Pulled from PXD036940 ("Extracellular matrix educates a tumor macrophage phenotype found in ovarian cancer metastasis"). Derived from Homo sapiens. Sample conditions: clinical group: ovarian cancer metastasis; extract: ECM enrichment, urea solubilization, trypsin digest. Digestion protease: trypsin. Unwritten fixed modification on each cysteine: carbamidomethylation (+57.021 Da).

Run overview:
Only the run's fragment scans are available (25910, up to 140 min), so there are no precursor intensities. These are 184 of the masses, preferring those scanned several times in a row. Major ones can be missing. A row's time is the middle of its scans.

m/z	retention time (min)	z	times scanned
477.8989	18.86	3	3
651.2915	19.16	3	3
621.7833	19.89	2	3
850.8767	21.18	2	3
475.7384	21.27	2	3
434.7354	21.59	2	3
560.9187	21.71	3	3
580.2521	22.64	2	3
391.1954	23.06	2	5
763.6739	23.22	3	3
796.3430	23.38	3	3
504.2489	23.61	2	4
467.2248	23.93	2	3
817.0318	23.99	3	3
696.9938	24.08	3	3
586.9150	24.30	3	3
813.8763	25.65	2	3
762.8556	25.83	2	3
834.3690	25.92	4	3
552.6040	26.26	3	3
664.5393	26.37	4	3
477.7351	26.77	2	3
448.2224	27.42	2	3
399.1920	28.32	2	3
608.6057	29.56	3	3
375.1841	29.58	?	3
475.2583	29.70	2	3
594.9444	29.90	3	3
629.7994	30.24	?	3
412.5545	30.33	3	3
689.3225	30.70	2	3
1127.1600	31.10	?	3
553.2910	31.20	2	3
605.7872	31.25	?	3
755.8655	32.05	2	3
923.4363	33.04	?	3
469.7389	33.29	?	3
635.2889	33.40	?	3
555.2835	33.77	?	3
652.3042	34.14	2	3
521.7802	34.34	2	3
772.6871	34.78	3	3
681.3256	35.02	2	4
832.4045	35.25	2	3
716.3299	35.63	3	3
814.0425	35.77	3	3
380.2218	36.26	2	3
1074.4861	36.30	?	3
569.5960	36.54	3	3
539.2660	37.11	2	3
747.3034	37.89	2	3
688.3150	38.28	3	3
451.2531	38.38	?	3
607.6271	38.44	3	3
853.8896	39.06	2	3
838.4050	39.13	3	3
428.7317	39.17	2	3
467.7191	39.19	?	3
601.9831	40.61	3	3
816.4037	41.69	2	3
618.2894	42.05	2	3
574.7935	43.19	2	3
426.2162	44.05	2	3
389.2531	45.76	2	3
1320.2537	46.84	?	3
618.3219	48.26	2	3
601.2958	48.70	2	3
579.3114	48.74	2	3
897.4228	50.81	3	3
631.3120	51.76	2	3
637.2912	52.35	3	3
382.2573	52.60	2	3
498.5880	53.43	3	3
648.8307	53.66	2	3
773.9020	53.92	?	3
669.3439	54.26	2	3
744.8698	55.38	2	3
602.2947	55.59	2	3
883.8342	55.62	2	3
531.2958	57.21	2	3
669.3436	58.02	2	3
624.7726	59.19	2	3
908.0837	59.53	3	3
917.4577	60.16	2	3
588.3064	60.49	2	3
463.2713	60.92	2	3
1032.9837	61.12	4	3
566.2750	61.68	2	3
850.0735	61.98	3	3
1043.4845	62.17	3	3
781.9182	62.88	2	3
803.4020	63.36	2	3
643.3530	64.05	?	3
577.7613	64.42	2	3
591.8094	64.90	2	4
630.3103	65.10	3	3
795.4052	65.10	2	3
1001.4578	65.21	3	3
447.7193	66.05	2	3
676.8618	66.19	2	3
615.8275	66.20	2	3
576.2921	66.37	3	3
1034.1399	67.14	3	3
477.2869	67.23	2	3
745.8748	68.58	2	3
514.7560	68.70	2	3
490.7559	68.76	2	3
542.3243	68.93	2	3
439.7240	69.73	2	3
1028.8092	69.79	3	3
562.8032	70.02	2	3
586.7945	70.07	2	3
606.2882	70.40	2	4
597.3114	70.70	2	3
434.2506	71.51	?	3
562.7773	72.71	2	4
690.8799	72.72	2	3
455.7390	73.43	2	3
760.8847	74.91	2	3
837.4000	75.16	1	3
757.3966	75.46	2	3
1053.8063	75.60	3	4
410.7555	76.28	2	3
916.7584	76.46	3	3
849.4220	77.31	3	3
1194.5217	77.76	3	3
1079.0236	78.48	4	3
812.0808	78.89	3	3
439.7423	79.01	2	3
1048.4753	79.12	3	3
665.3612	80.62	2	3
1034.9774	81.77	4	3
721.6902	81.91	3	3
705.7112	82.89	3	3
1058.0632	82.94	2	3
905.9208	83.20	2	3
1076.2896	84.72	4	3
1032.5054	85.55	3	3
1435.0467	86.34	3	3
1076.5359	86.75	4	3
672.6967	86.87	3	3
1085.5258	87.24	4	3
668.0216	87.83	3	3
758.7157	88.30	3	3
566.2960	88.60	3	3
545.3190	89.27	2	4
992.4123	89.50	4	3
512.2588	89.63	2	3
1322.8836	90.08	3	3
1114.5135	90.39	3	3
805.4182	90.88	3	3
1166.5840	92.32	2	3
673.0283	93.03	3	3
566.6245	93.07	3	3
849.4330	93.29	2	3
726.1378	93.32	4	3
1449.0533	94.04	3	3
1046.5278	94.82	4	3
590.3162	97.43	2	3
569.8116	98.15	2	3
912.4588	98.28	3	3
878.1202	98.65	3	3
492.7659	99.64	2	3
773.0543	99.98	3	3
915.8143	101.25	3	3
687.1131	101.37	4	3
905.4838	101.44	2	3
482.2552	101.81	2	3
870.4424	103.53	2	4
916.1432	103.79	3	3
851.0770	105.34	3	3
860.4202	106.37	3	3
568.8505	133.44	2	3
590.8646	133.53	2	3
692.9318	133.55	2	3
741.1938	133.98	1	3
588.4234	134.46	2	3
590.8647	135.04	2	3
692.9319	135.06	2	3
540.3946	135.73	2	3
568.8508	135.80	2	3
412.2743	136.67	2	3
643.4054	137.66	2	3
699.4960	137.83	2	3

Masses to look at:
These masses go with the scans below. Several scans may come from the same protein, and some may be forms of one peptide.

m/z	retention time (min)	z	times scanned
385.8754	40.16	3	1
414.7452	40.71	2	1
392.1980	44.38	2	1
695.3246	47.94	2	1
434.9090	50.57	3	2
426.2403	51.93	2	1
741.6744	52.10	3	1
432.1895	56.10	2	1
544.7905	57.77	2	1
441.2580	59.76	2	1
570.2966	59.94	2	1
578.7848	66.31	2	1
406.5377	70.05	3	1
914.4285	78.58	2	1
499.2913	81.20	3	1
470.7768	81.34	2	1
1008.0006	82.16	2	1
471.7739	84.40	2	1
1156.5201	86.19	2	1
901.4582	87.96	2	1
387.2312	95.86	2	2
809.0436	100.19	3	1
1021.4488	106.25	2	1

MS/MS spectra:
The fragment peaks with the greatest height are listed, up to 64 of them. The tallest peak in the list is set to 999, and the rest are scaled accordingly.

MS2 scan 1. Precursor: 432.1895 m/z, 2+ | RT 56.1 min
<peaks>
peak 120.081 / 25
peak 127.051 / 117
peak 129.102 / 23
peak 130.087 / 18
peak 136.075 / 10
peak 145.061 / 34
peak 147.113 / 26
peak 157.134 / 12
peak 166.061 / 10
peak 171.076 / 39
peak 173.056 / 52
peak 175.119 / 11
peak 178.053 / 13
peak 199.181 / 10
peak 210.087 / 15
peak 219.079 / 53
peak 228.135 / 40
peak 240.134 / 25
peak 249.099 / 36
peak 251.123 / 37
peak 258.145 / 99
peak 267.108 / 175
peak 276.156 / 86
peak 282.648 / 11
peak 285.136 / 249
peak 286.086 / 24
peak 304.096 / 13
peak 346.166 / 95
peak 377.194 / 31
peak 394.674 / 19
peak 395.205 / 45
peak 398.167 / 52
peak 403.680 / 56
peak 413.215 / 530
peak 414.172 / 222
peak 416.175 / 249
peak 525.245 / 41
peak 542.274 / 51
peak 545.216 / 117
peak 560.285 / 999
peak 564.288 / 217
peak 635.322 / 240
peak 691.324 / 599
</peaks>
Rank 1: GDMFHEK (prob. 99%)
From: Collagen alpha-2(VI) chain (COL6A2, P12110)
Marked peaks: 120.08 = imm(F), 129.10 = y1-H2O+, 130.09 = y1-NH3+, 145.06 = a2+, 147.11 = y1+, 173.06 = b2+, 249.10 = internal HE-H2O, 258.15 = y2-H2O+, 267.11 = internal HE, 276.16 = y2+, 285.14 = internal FH, 286.09 = b3-H2O+, 304.10 = b3+, 346.17 = y5++, 394.67 = y6-H2O++, 395.21 = y3-H2O+, 403.68 = y6++, 413.22 = y3+, 416.18 = internal MFH, 542.27 = y4-H2O+, 545.22 = internal MFHE, 560.29 = y4+, 691.32 = y5+

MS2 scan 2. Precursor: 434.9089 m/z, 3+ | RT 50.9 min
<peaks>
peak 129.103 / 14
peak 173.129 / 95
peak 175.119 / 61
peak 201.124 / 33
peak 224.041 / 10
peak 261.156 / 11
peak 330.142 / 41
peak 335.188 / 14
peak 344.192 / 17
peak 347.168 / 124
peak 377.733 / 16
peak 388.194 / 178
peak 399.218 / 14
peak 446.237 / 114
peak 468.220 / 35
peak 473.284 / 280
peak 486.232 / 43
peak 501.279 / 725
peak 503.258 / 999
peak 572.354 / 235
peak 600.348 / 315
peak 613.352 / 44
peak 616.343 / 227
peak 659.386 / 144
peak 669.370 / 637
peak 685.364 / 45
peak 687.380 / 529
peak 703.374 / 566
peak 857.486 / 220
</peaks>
Rank 1: RSSGIVSLGVGDR (prob. 99%)
From: Collagen alpha-3(VI) chain (COL6A3, P12111)
Marked peaks: 173.13 = internal SL-CO, 175.12 = y1+, 201.12 = internal SL, 330.14 = y3-NH3+, 335.19 = b7-H2O++, 344.19 = b7++, 347.17 = y3+, 388.19 = b4+, 446.24 = y4+, 473.28 = a5+, 486.23 = y5-NH3+, 501.28 = b5+, 503.26 = y5+, 572.35 = a6+, 600.35 = b6+, 616.34 = y6+, 659.39 = a7+, 669.37 = b7-H2O+, 685.36 = y7-H2O+, 687.38 = b7+, 703.37 = y7+, 857.49 = b9+

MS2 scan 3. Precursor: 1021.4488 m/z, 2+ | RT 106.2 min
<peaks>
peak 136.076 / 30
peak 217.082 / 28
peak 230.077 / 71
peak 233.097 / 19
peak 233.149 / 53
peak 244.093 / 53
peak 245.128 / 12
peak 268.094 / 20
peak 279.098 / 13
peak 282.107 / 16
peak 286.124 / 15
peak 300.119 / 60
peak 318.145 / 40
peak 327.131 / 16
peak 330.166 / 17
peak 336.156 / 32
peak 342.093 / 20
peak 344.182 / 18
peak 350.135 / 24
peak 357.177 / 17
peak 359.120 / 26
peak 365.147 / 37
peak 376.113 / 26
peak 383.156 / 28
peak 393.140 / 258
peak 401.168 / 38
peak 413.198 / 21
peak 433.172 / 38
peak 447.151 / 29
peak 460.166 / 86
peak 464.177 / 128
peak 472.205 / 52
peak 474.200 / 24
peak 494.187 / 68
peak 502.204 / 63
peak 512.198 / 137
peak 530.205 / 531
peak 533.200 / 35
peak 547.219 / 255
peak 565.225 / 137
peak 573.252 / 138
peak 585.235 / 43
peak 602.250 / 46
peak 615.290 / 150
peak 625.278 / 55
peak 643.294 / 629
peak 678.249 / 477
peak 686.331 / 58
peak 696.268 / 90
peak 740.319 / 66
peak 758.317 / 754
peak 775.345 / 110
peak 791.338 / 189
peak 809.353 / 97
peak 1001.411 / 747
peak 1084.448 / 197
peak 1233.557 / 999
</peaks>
Rank 1: NDYATMLPDSTEIDQDTI (prob. 90%)
From: Collagen alpha-2(VI) chain (COL6A2, P12110)
Marked peaks: 136.08 = imm(Y), 217.08 = internal DT, 230.08 = b2+, 233.10 = internal TM, 233.15 = y2+, 244.09 = internal DQ, 279.10 = internal DY, 282.11 = internal PDS-H2O, 300.12 = internal PDS, 318.15 = internal YAT-H2O, 330.17 = y3-H2O+, 336.16 = internal YAT, 344.18 = internal TEI, 350.14 = internal DYA, 357.18 = internal IDQ, 359.12 = internal DQD, 365.15 = a3+, 376.11 = b3-NH3+, 393.14 = b3+, 401.17 = internal PDST, 447.15 = b4-NH3+, 460.17 = internal DQDT, 464.18 = b4+, 472.21 = internal IDQD, 547.22 = b5-H2O+, 565.23 = b5+, 573.25 = y5-H2O+, 643.29 = internal PDSTEI, 678.25 = b6-H2O+, 686.33 = y6-H2O+, 696.27 = b6+, 791.34 = b7-H2O+, 809.35 = b7+, 1233.56 = y11+

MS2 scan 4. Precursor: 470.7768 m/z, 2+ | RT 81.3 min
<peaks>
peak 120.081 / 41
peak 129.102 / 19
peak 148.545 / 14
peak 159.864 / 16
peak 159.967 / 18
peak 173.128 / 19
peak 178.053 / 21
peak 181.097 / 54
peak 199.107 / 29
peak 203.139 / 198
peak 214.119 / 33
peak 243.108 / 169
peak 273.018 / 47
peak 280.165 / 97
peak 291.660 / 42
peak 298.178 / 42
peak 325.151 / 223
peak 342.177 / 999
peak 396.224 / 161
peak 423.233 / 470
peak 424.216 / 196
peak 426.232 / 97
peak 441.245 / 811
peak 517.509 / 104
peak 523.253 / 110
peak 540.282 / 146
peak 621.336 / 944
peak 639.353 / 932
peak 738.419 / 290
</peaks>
Rank 1: QNVVPTVLA (prob. 98%)
From: Collagen alpha-2(VI) chain (COL6A2, P12110)
Marked peaks: 181.10 = internal PT-H2O, 199.11 = internal PT, 203.14 = y2+, 214.12 = internal NV, 243.11 = b2+, 280.17 = internal VPT-H2O, 298.18 = internal VPT, 325.15 = b3-NH3+, 342.18 = b3+, 423.23 = b4-H2O+, 424.22 = b4-NH3+, 441.25 = b4+, 621.34 = b6-H2O+, 639.35 = b6+, 738.42 = b7+

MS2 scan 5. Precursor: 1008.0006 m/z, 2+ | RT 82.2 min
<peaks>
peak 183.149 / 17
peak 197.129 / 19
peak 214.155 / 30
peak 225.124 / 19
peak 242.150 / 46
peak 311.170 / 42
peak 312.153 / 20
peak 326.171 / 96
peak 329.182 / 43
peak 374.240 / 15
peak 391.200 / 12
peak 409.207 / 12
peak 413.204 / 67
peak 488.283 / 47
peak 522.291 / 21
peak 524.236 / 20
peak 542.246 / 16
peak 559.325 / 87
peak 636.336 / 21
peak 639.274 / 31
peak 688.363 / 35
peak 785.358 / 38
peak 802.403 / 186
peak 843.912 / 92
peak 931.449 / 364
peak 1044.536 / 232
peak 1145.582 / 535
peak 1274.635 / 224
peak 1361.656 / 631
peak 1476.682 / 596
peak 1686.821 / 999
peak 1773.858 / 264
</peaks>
Rank 1: QLSPLDSETLENEANNIK (prob. 99%)
From: Laminin subunit gamma-1 (LAMC1, P11047)
Marked peaks: 214.16 = a2+, 225.12 = b2-NH3+, 242.15 = b2+, 311.17 = b3-H2O+, 312.15 = b3-NH3+, 326.17 = internal PLD, 329.18 = b3+, 374.24 = y3+, 409.21 = b4-NH3+, 413.20 = internal SPLD, 488.28 = y4+, 522.29 = b5-NH3+, 542.25 = internal PLDSE, 559.33 = y5+, 636.34 = b6-H2O+, 688.36 = y6+, 802.40 = y7+, 843.91 = y15++, 931.45 = y8+, 1044.54 = y9+, 1145.58 = y10+, 1274.64 = y11+, 1361.66 = y12+, 1476.68 = y13+, 1686.82 = y15+, 1773.86 = y16+

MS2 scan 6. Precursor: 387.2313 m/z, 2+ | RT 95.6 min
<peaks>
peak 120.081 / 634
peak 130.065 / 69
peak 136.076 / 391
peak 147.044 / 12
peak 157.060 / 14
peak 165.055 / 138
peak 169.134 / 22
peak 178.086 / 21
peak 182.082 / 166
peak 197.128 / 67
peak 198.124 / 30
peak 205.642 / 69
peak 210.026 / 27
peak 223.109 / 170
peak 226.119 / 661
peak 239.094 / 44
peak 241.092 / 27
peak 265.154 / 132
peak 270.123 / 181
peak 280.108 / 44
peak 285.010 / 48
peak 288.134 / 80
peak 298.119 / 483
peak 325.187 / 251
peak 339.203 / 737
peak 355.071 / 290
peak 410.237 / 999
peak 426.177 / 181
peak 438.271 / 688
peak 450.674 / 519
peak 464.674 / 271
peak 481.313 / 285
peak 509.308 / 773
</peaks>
Rank 1: VPQIAFV (prob. 80%)
From: Collagen alpha-3(VI) chain (COL6A3, P12111), if the peptide is right
Marked peaks: 120.08 = imm(F), 169.13 = a2+, 197.13 = b2+, 265.15 = y2+, 325.19 = b3+, 339.20 = internal PQI, 410.24 = internal PQIA, 438.27 = b4+, 481.31 = a5+, 509.31 = b5+

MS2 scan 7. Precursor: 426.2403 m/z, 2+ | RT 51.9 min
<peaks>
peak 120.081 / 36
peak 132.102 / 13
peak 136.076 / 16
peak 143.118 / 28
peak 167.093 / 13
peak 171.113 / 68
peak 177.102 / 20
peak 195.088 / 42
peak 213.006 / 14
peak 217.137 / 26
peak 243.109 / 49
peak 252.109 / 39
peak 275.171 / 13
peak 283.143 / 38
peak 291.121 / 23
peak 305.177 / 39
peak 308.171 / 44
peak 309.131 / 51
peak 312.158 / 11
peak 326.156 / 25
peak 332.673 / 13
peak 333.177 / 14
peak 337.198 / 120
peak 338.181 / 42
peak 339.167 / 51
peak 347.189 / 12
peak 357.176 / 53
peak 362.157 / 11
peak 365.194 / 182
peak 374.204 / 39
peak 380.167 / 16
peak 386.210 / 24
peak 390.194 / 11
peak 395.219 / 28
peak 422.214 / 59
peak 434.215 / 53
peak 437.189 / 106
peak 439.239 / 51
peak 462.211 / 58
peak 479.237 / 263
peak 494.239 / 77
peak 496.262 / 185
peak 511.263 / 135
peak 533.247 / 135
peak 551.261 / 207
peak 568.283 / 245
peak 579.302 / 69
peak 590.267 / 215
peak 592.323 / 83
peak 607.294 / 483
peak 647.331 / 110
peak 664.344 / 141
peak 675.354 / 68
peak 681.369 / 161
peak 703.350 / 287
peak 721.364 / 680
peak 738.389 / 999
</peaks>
Rank 1: LGLGHNQI (prob. 99%)
From: Biglycan (BGN, P21810)
Marked peaks: 132.10 = y1+, 143.12 = a2+, 167.09 = internal GH-CO, 171.11 = b2+, 195.09 = internal GH, 243.11 = internal NQ, 252.11 = internal HN, 308.17 = internal LGH, 309.13 = internal GHN, 332.67 = y6-NH3++, 357.18 = y3-NH3+, 365.19 = internal GLGH, 374.20 = y3+, 380.17 = internal HNQ, 422.21 = internal LGHN, 437.19 = internal GHNQ, 494.24 = y4-NH3+, 511.26 = y4+, 551.26 = y5-NH3+, 568.28 = y5+, 592.32 = b6+, 664.34 = y6-NH3+, 681.37 = y6+, 703.35 = b7-NH3+, 721.36 = y7-NH3+, 738.39 = y7+

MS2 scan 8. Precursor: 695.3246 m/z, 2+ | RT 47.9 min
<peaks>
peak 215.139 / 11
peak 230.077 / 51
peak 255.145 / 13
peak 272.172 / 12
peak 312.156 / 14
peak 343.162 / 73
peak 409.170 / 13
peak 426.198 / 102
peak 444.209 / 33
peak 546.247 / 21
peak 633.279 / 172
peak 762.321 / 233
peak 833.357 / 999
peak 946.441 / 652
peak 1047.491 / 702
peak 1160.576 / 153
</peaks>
Rank 1: NDLTIAESNCPR (prob. 99%)
From: Collagen alpha-3(VI) chain (COL6A3, P12111)
Marked peaks: 215.14 = internal LT, 230.08 = b2+, 255.15 = y2-NH3+, 272.17 = y2+, 343.16 = b3+, 426.20 = b4-H2O+, 444.21 = b4+, 546.25 = y4+, 633.28 = y5+, 762.32 = y6+, 833.36 = y7+, 946.44 = y8+, 1047.49 = y9+, 1160.58 = y10+

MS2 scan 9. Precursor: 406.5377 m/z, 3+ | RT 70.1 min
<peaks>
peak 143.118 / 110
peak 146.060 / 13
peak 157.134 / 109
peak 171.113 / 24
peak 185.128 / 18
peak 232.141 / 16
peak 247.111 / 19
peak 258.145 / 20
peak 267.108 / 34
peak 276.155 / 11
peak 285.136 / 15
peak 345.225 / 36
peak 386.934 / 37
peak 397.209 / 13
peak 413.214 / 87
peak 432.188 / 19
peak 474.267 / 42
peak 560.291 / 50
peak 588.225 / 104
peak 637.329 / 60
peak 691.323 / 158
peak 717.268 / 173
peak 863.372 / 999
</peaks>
Compared with scan 1, this peptide measures about 354.23 Da heavier. The peaks in common include that scan's y2+, y3+ and y5+.
Rank 1: AIGIGDMFHEK (prob. 99%)
From: Collagen alpha-2(VI) chain (COL6A2, P12110)
Marked peaks: 143.12 = internal IG-CO, 157.13 = a2+, 171.11 = internal IG, 185.13 = b2+, 258.15 = y2-H2O+, 267.11 = internal HE, 276.16 = y2+, 285.14 = internal FH, 413.21 = y3+, 432.19 = y7++, 691.32 = y5+, 863.37 = y7+

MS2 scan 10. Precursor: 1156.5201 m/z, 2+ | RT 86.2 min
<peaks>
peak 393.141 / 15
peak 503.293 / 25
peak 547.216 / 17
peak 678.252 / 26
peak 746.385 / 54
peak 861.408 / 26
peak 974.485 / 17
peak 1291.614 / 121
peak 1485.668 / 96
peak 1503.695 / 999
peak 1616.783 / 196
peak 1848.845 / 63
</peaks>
Relative to scan 3, the neutral mass is about 270.14 Da heavier. Shared peaks include scan 3's b3+. Shifted by that mass: that scan's y2+ to 503.29 (y4+ here), y11+ to 1503.70 (y13+ here).
Rank 1: NDYATMLPDSTEIDQDTINR (prob. 90%)
From: Collagen alpha-2(VI) chain (COL6A2, P12110)
Marked peaks: 393.14 = b3+, 503.29 = y4+, 547.22 = b5-H2O+, 678.25 = b6-H2O+, 746.39 = y6+, 861.41 = y7+, 974.49 = y8+, 1291.61 = y11+, 1485.67 = y13-H2O+, 1503.70 = y13+, 1616.78 = y14+, 1848.85 = y16+

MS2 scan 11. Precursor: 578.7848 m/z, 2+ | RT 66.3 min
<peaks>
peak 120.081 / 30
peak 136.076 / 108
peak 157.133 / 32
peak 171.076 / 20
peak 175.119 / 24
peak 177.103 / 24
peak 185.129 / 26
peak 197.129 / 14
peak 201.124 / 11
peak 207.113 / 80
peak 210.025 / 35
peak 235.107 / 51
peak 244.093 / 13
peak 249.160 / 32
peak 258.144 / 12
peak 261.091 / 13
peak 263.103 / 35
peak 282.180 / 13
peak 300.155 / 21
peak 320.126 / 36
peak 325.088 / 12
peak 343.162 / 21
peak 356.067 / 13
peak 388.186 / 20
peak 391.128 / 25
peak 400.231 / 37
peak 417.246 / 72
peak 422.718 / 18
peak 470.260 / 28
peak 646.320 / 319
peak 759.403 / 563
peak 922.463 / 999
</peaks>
Rank 1: AYYLNDLER (prob. 99%)
From: Guanine nucleotide-binding protein G(i) subunit alpha-2 (GNAI2, P04899) (or a close relative)
Marked peaks: 136.08 = imm(Y), 175.12 = y1+, 207.11 = a2+, 235.11 = b2+, 343.16 = internal LND, 417.25 = y3+, 646.32 = y5+, 759.40 = y6+, 922.46 = y7+

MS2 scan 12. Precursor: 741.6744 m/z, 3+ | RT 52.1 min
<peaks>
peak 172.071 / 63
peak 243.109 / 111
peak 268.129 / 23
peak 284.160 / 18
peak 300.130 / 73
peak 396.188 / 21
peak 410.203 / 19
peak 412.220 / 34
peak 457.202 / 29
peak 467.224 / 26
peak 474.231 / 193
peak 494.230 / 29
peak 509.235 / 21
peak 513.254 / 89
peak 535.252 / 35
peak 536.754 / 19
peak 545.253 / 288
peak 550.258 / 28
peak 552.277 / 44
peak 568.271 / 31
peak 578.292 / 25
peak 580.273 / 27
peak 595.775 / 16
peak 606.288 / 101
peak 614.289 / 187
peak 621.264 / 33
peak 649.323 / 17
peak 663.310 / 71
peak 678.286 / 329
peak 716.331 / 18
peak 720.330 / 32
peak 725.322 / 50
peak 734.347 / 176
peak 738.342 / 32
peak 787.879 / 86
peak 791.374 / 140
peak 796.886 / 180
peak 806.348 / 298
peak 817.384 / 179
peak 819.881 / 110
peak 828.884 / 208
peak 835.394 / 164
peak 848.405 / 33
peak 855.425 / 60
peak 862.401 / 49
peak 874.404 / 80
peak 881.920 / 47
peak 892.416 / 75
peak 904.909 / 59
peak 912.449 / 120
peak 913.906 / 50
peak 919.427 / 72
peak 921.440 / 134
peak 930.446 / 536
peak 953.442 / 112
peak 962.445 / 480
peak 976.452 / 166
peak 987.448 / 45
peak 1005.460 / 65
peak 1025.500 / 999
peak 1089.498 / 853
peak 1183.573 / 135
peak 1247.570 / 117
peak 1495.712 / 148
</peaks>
Rank 1: GASGP(+15.99)AGPP(+15.99)GAQGPP(+15.99)GLQGM(+15.99)P(+15.99)GER (prob. 15%) / GASGPAGP(+15.99)P(+15.99)GAQGPP(+15.99)GLQGM(+15.99)P(+15.99)GER (prob. 10%) / GASGPAGPP(+15.99)GAQGP(+15.99)P(+15.99)GLQGM(+15.99)P(+15.99)GER (prob. 10%)
The peaks do not settle the modification site.
From: Collagen alpha-1(II) chain (COL2A1, P02458), if the peptide is right
Marked peaks (best match): 268.13 = internal GPP(+15.99), 284.16 = internal P(+15.99)GL, 396.19 = internal QGPP(+15.99), 412.22 = internal P(+15.99)GLQ, 457.20 = b6+, 467.22 = internal PP(+15.99)GAQ, 474.23 = y4+, 509.24 = internal P(+15.99)AGPP(+15.99)G, 513.25 = y10-CH4SO++, 545.25 = y10++, 614.29 = y6-CH4SO+, 621.26 = y5+, 678.29 = y6+, 806.35 = y7+, 912.45 = y9-CH4SO+, 919.43 = y8+, 962.45 = b12-H2O+, 976.45 = y9+, 1025.50 = y10-CH4SO+, 1089.50 = y10+, 1247.57 = b15+

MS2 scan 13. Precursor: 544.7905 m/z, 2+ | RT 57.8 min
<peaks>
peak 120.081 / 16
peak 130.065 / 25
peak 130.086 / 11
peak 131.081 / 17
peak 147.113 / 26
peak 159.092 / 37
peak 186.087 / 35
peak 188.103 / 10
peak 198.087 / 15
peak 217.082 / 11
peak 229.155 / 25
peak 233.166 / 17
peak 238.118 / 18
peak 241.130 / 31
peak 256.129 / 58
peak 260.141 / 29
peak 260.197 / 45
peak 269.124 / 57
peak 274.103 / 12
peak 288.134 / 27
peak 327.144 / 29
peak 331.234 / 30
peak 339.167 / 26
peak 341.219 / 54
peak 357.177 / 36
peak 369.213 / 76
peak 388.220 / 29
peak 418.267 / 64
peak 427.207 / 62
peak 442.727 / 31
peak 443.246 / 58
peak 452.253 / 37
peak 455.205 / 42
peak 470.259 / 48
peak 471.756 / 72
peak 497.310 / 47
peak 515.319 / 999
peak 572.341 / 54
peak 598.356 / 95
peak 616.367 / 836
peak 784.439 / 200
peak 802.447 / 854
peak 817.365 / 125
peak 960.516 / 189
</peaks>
Rank 1: AGGTWTPSALK (prob. 99%)
From: Collagen alpha-2(VI) chain (COL6A2, P12110)
Marked peaks: 130.09 = y1-NH3+, 147.11 = y1+, 159.09 = imm(W), 186.09 = b3+, 238.12 = internal PSA-H2O, 256.13 = internal PSA, 260.14 = internal TW-CO, 260.20 = y2+, 269.12 = b4-H2O+, 288.13 = internal TW, 331.23 = y3+, 357.18 = internal TPSA, 369.21 = internal PSAL, 418.27 = y4+, 443.25 = y8-H2O++, 452.25 = y8++, 455.21 = b5-H2O+, 471.76 = y9-H2O++, 497.31 = y5-H2O+, 515.32 = y5+, 598.36 = y6-H2O+, 616.37 = y6+, 784.44 = y7-H2O+, 802.45 = y7+, 960.52 = y9+

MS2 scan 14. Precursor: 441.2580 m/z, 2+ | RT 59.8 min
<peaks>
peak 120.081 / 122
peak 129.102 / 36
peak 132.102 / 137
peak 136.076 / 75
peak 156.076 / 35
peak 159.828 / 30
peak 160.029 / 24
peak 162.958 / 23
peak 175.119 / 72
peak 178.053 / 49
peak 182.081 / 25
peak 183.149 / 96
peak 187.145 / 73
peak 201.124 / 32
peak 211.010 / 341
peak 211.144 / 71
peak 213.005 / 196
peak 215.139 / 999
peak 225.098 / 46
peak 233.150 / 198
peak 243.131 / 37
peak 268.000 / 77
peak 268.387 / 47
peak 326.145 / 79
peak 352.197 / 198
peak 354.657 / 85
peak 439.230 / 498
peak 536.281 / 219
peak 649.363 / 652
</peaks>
Rank 1: ITHSPLTI (prob. 98%)
From: Guanine nucleotide-binding protein G(i) subunit alpha-2 (GNAI2, P04899)
Marked peaks: 132.10 = y1+, 183.15 = internal PL-CO, 187.15 = a2+, 211.14 = internal PL, 215.14 = b2+, 225.10 = internal HS, 233.15 = y2+, 326.15 = internal THS, 352.20 = b3+, 439.23 = b4+, 536.28 = b5+, 649.36 = b6+

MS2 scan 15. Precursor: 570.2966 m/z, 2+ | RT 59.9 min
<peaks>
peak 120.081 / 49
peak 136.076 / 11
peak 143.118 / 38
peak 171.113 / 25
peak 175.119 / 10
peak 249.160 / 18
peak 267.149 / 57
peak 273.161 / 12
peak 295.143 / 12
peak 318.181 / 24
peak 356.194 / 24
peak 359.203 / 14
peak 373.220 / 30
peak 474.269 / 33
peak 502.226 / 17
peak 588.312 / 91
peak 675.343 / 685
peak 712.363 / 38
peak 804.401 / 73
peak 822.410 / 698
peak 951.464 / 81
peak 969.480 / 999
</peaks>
Rank 1: AVFFSNTPTR (prob. 99%)
From: Collagen alpha-3(VI) chain (COL6A3, P12111)
Marked peaks: 120.08 = imm(F), 143.12 = a2+, 171.11 = b2+, 175.12 = y1+, 267.15 = internal FF-CO, 295.14 = internal FF, 318.18 = b3+, 356.19 = y3-NH3+, 373.22 = y3+, 474.27 = y4+, 588.31 = y5+, 675.34 = y6+, 804.40 = y7-H2O+, 822.41 = y7+, 951.46 = y8-H2O+, 969.48 = y8+

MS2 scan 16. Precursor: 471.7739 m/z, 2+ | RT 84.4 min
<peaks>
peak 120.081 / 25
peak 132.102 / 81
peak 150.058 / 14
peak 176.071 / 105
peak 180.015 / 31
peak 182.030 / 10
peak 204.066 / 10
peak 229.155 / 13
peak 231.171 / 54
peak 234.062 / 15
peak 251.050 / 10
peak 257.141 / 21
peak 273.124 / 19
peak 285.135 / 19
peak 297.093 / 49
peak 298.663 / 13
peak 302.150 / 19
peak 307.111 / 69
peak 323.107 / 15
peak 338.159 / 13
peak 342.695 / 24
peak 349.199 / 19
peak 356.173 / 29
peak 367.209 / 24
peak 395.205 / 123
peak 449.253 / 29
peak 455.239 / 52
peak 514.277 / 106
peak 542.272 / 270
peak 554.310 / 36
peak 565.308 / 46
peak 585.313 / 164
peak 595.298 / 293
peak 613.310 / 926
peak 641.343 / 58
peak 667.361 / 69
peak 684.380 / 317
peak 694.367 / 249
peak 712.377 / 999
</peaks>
Rank 1: GTVHFAVVI (prob. 99%)
From: Collagen alpha-2(VI) chain (COL6A2, P12110)
Marked peaks: 120.08 = imm(F), 132.10 = y1+, 231.17 = y2+, 257.14 = internal HF-CO, 285.14 = internal HF, 356.17 = internal HFA, 367.21 = a4+, 395.21 = b4+, 455.24 = internal VHFA, 514.28 = a5+, 542.27 = b5+, 585.31 = a6+, 595.30 = b6-H2O+, 613.31 = b6+, 684.38 = a7+, 694.37 = b7-H2O+, 712.38 = b7+

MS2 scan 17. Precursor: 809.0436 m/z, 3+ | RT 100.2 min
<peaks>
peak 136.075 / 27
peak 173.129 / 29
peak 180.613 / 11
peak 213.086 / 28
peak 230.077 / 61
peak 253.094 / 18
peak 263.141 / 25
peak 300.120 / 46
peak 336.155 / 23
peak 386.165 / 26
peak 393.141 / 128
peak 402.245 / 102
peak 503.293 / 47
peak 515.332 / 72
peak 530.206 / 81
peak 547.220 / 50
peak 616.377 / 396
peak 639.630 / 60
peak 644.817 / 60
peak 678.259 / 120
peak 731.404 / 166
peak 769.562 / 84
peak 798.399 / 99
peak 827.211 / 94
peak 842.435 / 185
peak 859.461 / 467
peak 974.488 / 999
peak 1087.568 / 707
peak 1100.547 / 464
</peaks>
Against scan 10, this peptide measures about 113.08 Da heavier. The peaks in common include scan 10's b3+. Shifted by that mass: that scan's y4+ to 616.38 (y5+ here), y6+ to 859.46 (y7+ here), y7+ to 974.49 (y8+ here), y8+ to 1087.57 (y9+ here).
Rank 1: NDYATMLPDSTEIDQDTINRI (prob. 90%)
From: Collagen alpha-2(VI) chain (COL6A2, P12110)
Marked peaks: 136.08 = imm(Y), 213.09 = internal PD, 230.08 = b2+, 300.12 = internal PDS, 336.16 = internal YAT, 393.14 = b3+, 402.25 = y3+, 515.33 = y4+, 530.21 = internal PDSTE, 616.38 = y5+, 678.26 = b6-H2O+, 731.40 = y6+, 842.44 = y7-NH3+, 859.46 = y7+, 974.49 = y8+, 1087.57 = y9+

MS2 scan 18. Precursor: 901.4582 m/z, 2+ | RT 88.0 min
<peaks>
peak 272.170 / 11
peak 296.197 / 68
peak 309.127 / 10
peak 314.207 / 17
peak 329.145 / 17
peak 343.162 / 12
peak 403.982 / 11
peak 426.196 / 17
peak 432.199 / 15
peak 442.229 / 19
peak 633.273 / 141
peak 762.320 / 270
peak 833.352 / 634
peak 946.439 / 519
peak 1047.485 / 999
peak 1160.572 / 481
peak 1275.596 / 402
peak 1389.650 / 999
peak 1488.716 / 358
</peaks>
Compared with scan 8, this peptide measures about 412.27 Da heavier. Recurring here: that scan's y2+, y5+, y6+, y7+, y8+, y9+ and y10+.
Rank 1: LSIVNDLTIAESNCPR (prob. 99%)
From: Collagen alpha-3(VI) chain (COL6A3, P12111)
Marked peaks: 272.17 = y2+, 296.20 = b3-H2O+, 314.21 = b3+, 329.15 = internal VND, 343.16 = internal NDL, 432.20 = y3+, 442.23 = internal IVND, 633.27 = y5+, 762.32 = y6+, 833.35 = y7+, 946.44 = y8+, 1047.49 = y9+, 1160.57 = y10+, 1275.60 = y11+, 1389.65 = y12+, 1488.72 = y13+

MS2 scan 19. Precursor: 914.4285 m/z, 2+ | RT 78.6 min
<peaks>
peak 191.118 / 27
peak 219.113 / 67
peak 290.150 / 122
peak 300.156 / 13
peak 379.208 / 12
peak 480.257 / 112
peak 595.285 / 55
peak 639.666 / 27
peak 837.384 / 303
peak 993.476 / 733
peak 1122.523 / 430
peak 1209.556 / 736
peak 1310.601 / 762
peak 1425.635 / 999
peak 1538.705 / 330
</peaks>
Rank 1: AFALDTSEGVNQDTFGR (prob. 99%)
From: Collagen alpha-3(VI) chain (COL6A3, P12111)
Marked peaks: 191.12 = a2+, 219.11 = b2+, 290.15 = b3+, 300.16 = internal ALD, 379.21 = y3+, 480.26 = y4+, 595.29 = y5+, 837.38 = y7+, 993.48 = y9+, 1122.52 = y10+, 1209.56 = y11+, 1310.60 = y12+, 1425.64 = y13+, 1538.71 = y14+

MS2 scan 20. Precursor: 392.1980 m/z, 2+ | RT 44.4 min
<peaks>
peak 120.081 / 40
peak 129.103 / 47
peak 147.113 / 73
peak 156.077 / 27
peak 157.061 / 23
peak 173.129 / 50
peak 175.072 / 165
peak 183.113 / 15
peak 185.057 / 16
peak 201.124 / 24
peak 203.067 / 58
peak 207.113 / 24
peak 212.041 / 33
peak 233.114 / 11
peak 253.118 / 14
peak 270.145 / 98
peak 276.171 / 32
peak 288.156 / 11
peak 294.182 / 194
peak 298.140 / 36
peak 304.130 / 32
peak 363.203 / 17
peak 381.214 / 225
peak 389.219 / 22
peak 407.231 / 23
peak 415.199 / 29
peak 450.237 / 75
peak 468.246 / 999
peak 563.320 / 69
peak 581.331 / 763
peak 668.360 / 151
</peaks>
Rank 1: DSLSSFK (prob. 99%)
From: Collagen alpha-2(VI) chain (COL6A2, P12110)
Marked peaks: 120.08 = imm(F), 129.10 = y1-H2O+, 147.11 = y1+, 173.13 = internal SL-CO, 175.07 = a2+, 183.11 = internal SL-H2O, 185.06 = b2-H2O+, 201.12 = internal SL, 203.07 = b2+, 276.17 = y2-H2O+, 288.16 = a3+, 294.18 = y2+, 298.14 = b3-H2O+, 363.20 = y3-H2O+, 381.21 = y3+, 450.24 = y4-H2O+, 468.25 = y4+, 563.32 = y5-H2O+, 581.33 = y5+, 668.36 = y6+

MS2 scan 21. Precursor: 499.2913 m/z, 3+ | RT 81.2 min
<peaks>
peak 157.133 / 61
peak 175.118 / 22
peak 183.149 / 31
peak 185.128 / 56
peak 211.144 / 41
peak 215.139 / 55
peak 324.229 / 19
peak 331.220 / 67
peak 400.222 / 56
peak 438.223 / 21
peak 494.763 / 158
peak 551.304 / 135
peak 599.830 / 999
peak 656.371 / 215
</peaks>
Rank 1: ALLPLLQAETDRR (prob. 99%)
From: NADH dehydrogenase [ubiquinone] 1 alpha subcomplex subunit 13 (NDUFA13, Q9P0J0)
Marked peaks: 157.13 = a2+, 175.12 = y1+, 183.15 = internal LP-CO, 185.13 = b2+, 211.14 = internal LP, 324.23 = internal LLP, 331.22 = y2+, 400.22 = y10+++, 438.22 = y7++, 494.76 = y8++, 551.30 = y9++, 599.83 = y10++, 656.37 = y11++

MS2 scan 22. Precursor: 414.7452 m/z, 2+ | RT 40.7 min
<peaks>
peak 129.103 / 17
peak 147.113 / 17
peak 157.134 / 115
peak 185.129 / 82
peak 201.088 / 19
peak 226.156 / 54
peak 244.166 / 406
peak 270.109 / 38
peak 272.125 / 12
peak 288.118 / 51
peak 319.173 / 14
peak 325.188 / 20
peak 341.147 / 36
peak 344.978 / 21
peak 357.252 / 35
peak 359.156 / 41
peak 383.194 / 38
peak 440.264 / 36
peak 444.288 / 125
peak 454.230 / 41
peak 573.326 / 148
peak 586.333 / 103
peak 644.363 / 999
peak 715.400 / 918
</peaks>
Rank 1: LAAESLPK (prob. 99%)
From: Collagen alpha-3(VI) chain (COL6A3, P12111)
Marked peaks: 129.10 = y1-H2O+, 147.11 = y1+, 157.13 = a2+, 185.13 = b2+, 201.09 = internal AE, 226.16 = y2-H2O+, 244.17 = y2+, 270.11 = internal AES-H2O, 272.13 = internal AAE, 288.12 = internal AES, 357.25 = y3+, 359.16 = internal AAES, 454.23 = b5-H2O+, 573.33 = y5+, 644.36 = y6+, 715.40 = y7+

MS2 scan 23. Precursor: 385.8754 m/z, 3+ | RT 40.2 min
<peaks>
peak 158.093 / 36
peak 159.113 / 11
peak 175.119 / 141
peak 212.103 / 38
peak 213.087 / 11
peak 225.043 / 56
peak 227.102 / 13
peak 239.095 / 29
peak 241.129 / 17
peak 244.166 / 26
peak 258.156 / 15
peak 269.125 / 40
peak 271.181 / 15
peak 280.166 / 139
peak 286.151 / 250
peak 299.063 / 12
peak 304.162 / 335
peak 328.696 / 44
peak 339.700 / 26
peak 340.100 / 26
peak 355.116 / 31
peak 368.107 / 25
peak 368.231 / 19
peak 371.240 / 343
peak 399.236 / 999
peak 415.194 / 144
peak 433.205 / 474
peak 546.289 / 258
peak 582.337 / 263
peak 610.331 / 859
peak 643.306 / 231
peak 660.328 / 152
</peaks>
Rank 1: RELPNIEER (prob. 99%)
From: Collagen alpha-3(VI) chain (COL6A3, P12111)
Marked peaks: 158.09 = y1-NH3+, 175.12 = y1+, 212.10 = internal PN, 258.16 = a2+, 269.13 = b2-NH3+, 286.15 = b2+, 304.16 = y2+, 371.24 = a3+, 399.24 = b3+, 415.19 = y3-H2O+, 433.21 = y3+, 546.29 = y4+, 582.34 = a5+, 610.33 = b5+, 643.31 = y5-NH3+, 660.33 = y5+

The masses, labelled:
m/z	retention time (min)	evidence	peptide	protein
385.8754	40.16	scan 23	RELPNIEER	COL6A3
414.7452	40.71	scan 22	LAAESLPK	COL6A3
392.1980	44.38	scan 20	DSLSSFK	COL6A2
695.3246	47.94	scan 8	NDLTIAESNCPR	COL6A3
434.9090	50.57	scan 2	RSSGIVSLGVGDR	COL6A3
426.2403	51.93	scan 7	LGLGHNQI	BGN
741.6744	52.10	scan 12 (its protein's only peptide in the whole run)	GASGP(+15.99)AGPP(+15.99)GAQGPP(+15.99)GLQGM(+15.99)P(+15.99)GER (only a guess)	COL2A1, if the peptide is right (rests on one peptide)
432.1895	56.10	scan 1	GDMFHEK	COL6A2
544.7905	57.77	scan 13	AGGTWTPSALK	COL6A2
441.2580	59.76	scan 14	ITHSPLTI	GNAI2
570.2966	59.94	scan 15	AVFFSNTPTR	COL6A3
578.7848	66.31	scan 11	AYYLNDLER	GNAI2 (or a close relative)
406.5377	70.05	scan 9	AIGIGDMFHEK	COL6A2
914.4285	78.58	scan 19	AFALDTSEGVNQDTFGR	COL6A3
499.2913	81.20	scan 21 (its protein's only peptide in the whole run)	ALLPLLQAETDRR	NDUFA13 (rests on one peptide)
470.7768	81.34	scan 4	QNVVPTVLA	COL6A2
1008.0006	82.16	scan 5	QLSPLDSETLENEANNIK	LAMC1
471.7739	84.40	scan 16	GTVHFAVVI	COL6A2
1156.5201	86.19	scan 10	NDYATMLPDSTEIDQDTINR	COL6A2
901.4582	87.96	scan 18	LSIVNDLTIAESNCPR	COL6A3
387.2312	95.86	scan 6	VPQIAFV (uncertain)	COL6A3, if the peptide is right
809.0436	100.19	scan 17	NDYATMLPDSTEIDQDTINRI	COL6A2
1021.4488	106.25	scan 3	NDYATMLPDSTEIDQDTI	COL6A2

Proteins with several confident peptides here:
- Scans 1, 3, 4, 9, 10, 13, 16, 17 and 20: 9 peptides of Collagen alpha-2(VI) chain (COL6A2, P12110). These scans cover residues 152-160, 214-234, 682-688, 698-708, 756-766 and 967-975 of its 1019 residues.
- Scans 2, 8, 15, 18, 19, 22 and 23: 7 peptides of Collagen alpha-3(VI) chain (COL6A3, P12111). These scans cover residues 994-1001, 1564-1576, 1600-1608, 2404-2420, 2426-2441 and 2512-2521 of its 3177 residues. Scan 6 may belong here too.
- Scans 11 and 14: 2 peptides of Guanine nucleotide-binding protein G(i) subunit alpha-2 (GNAI2, P04899). These scans cover residues 154-162 and 279-286 of its 355 residues. 1 of the peptides could also come from a close relative.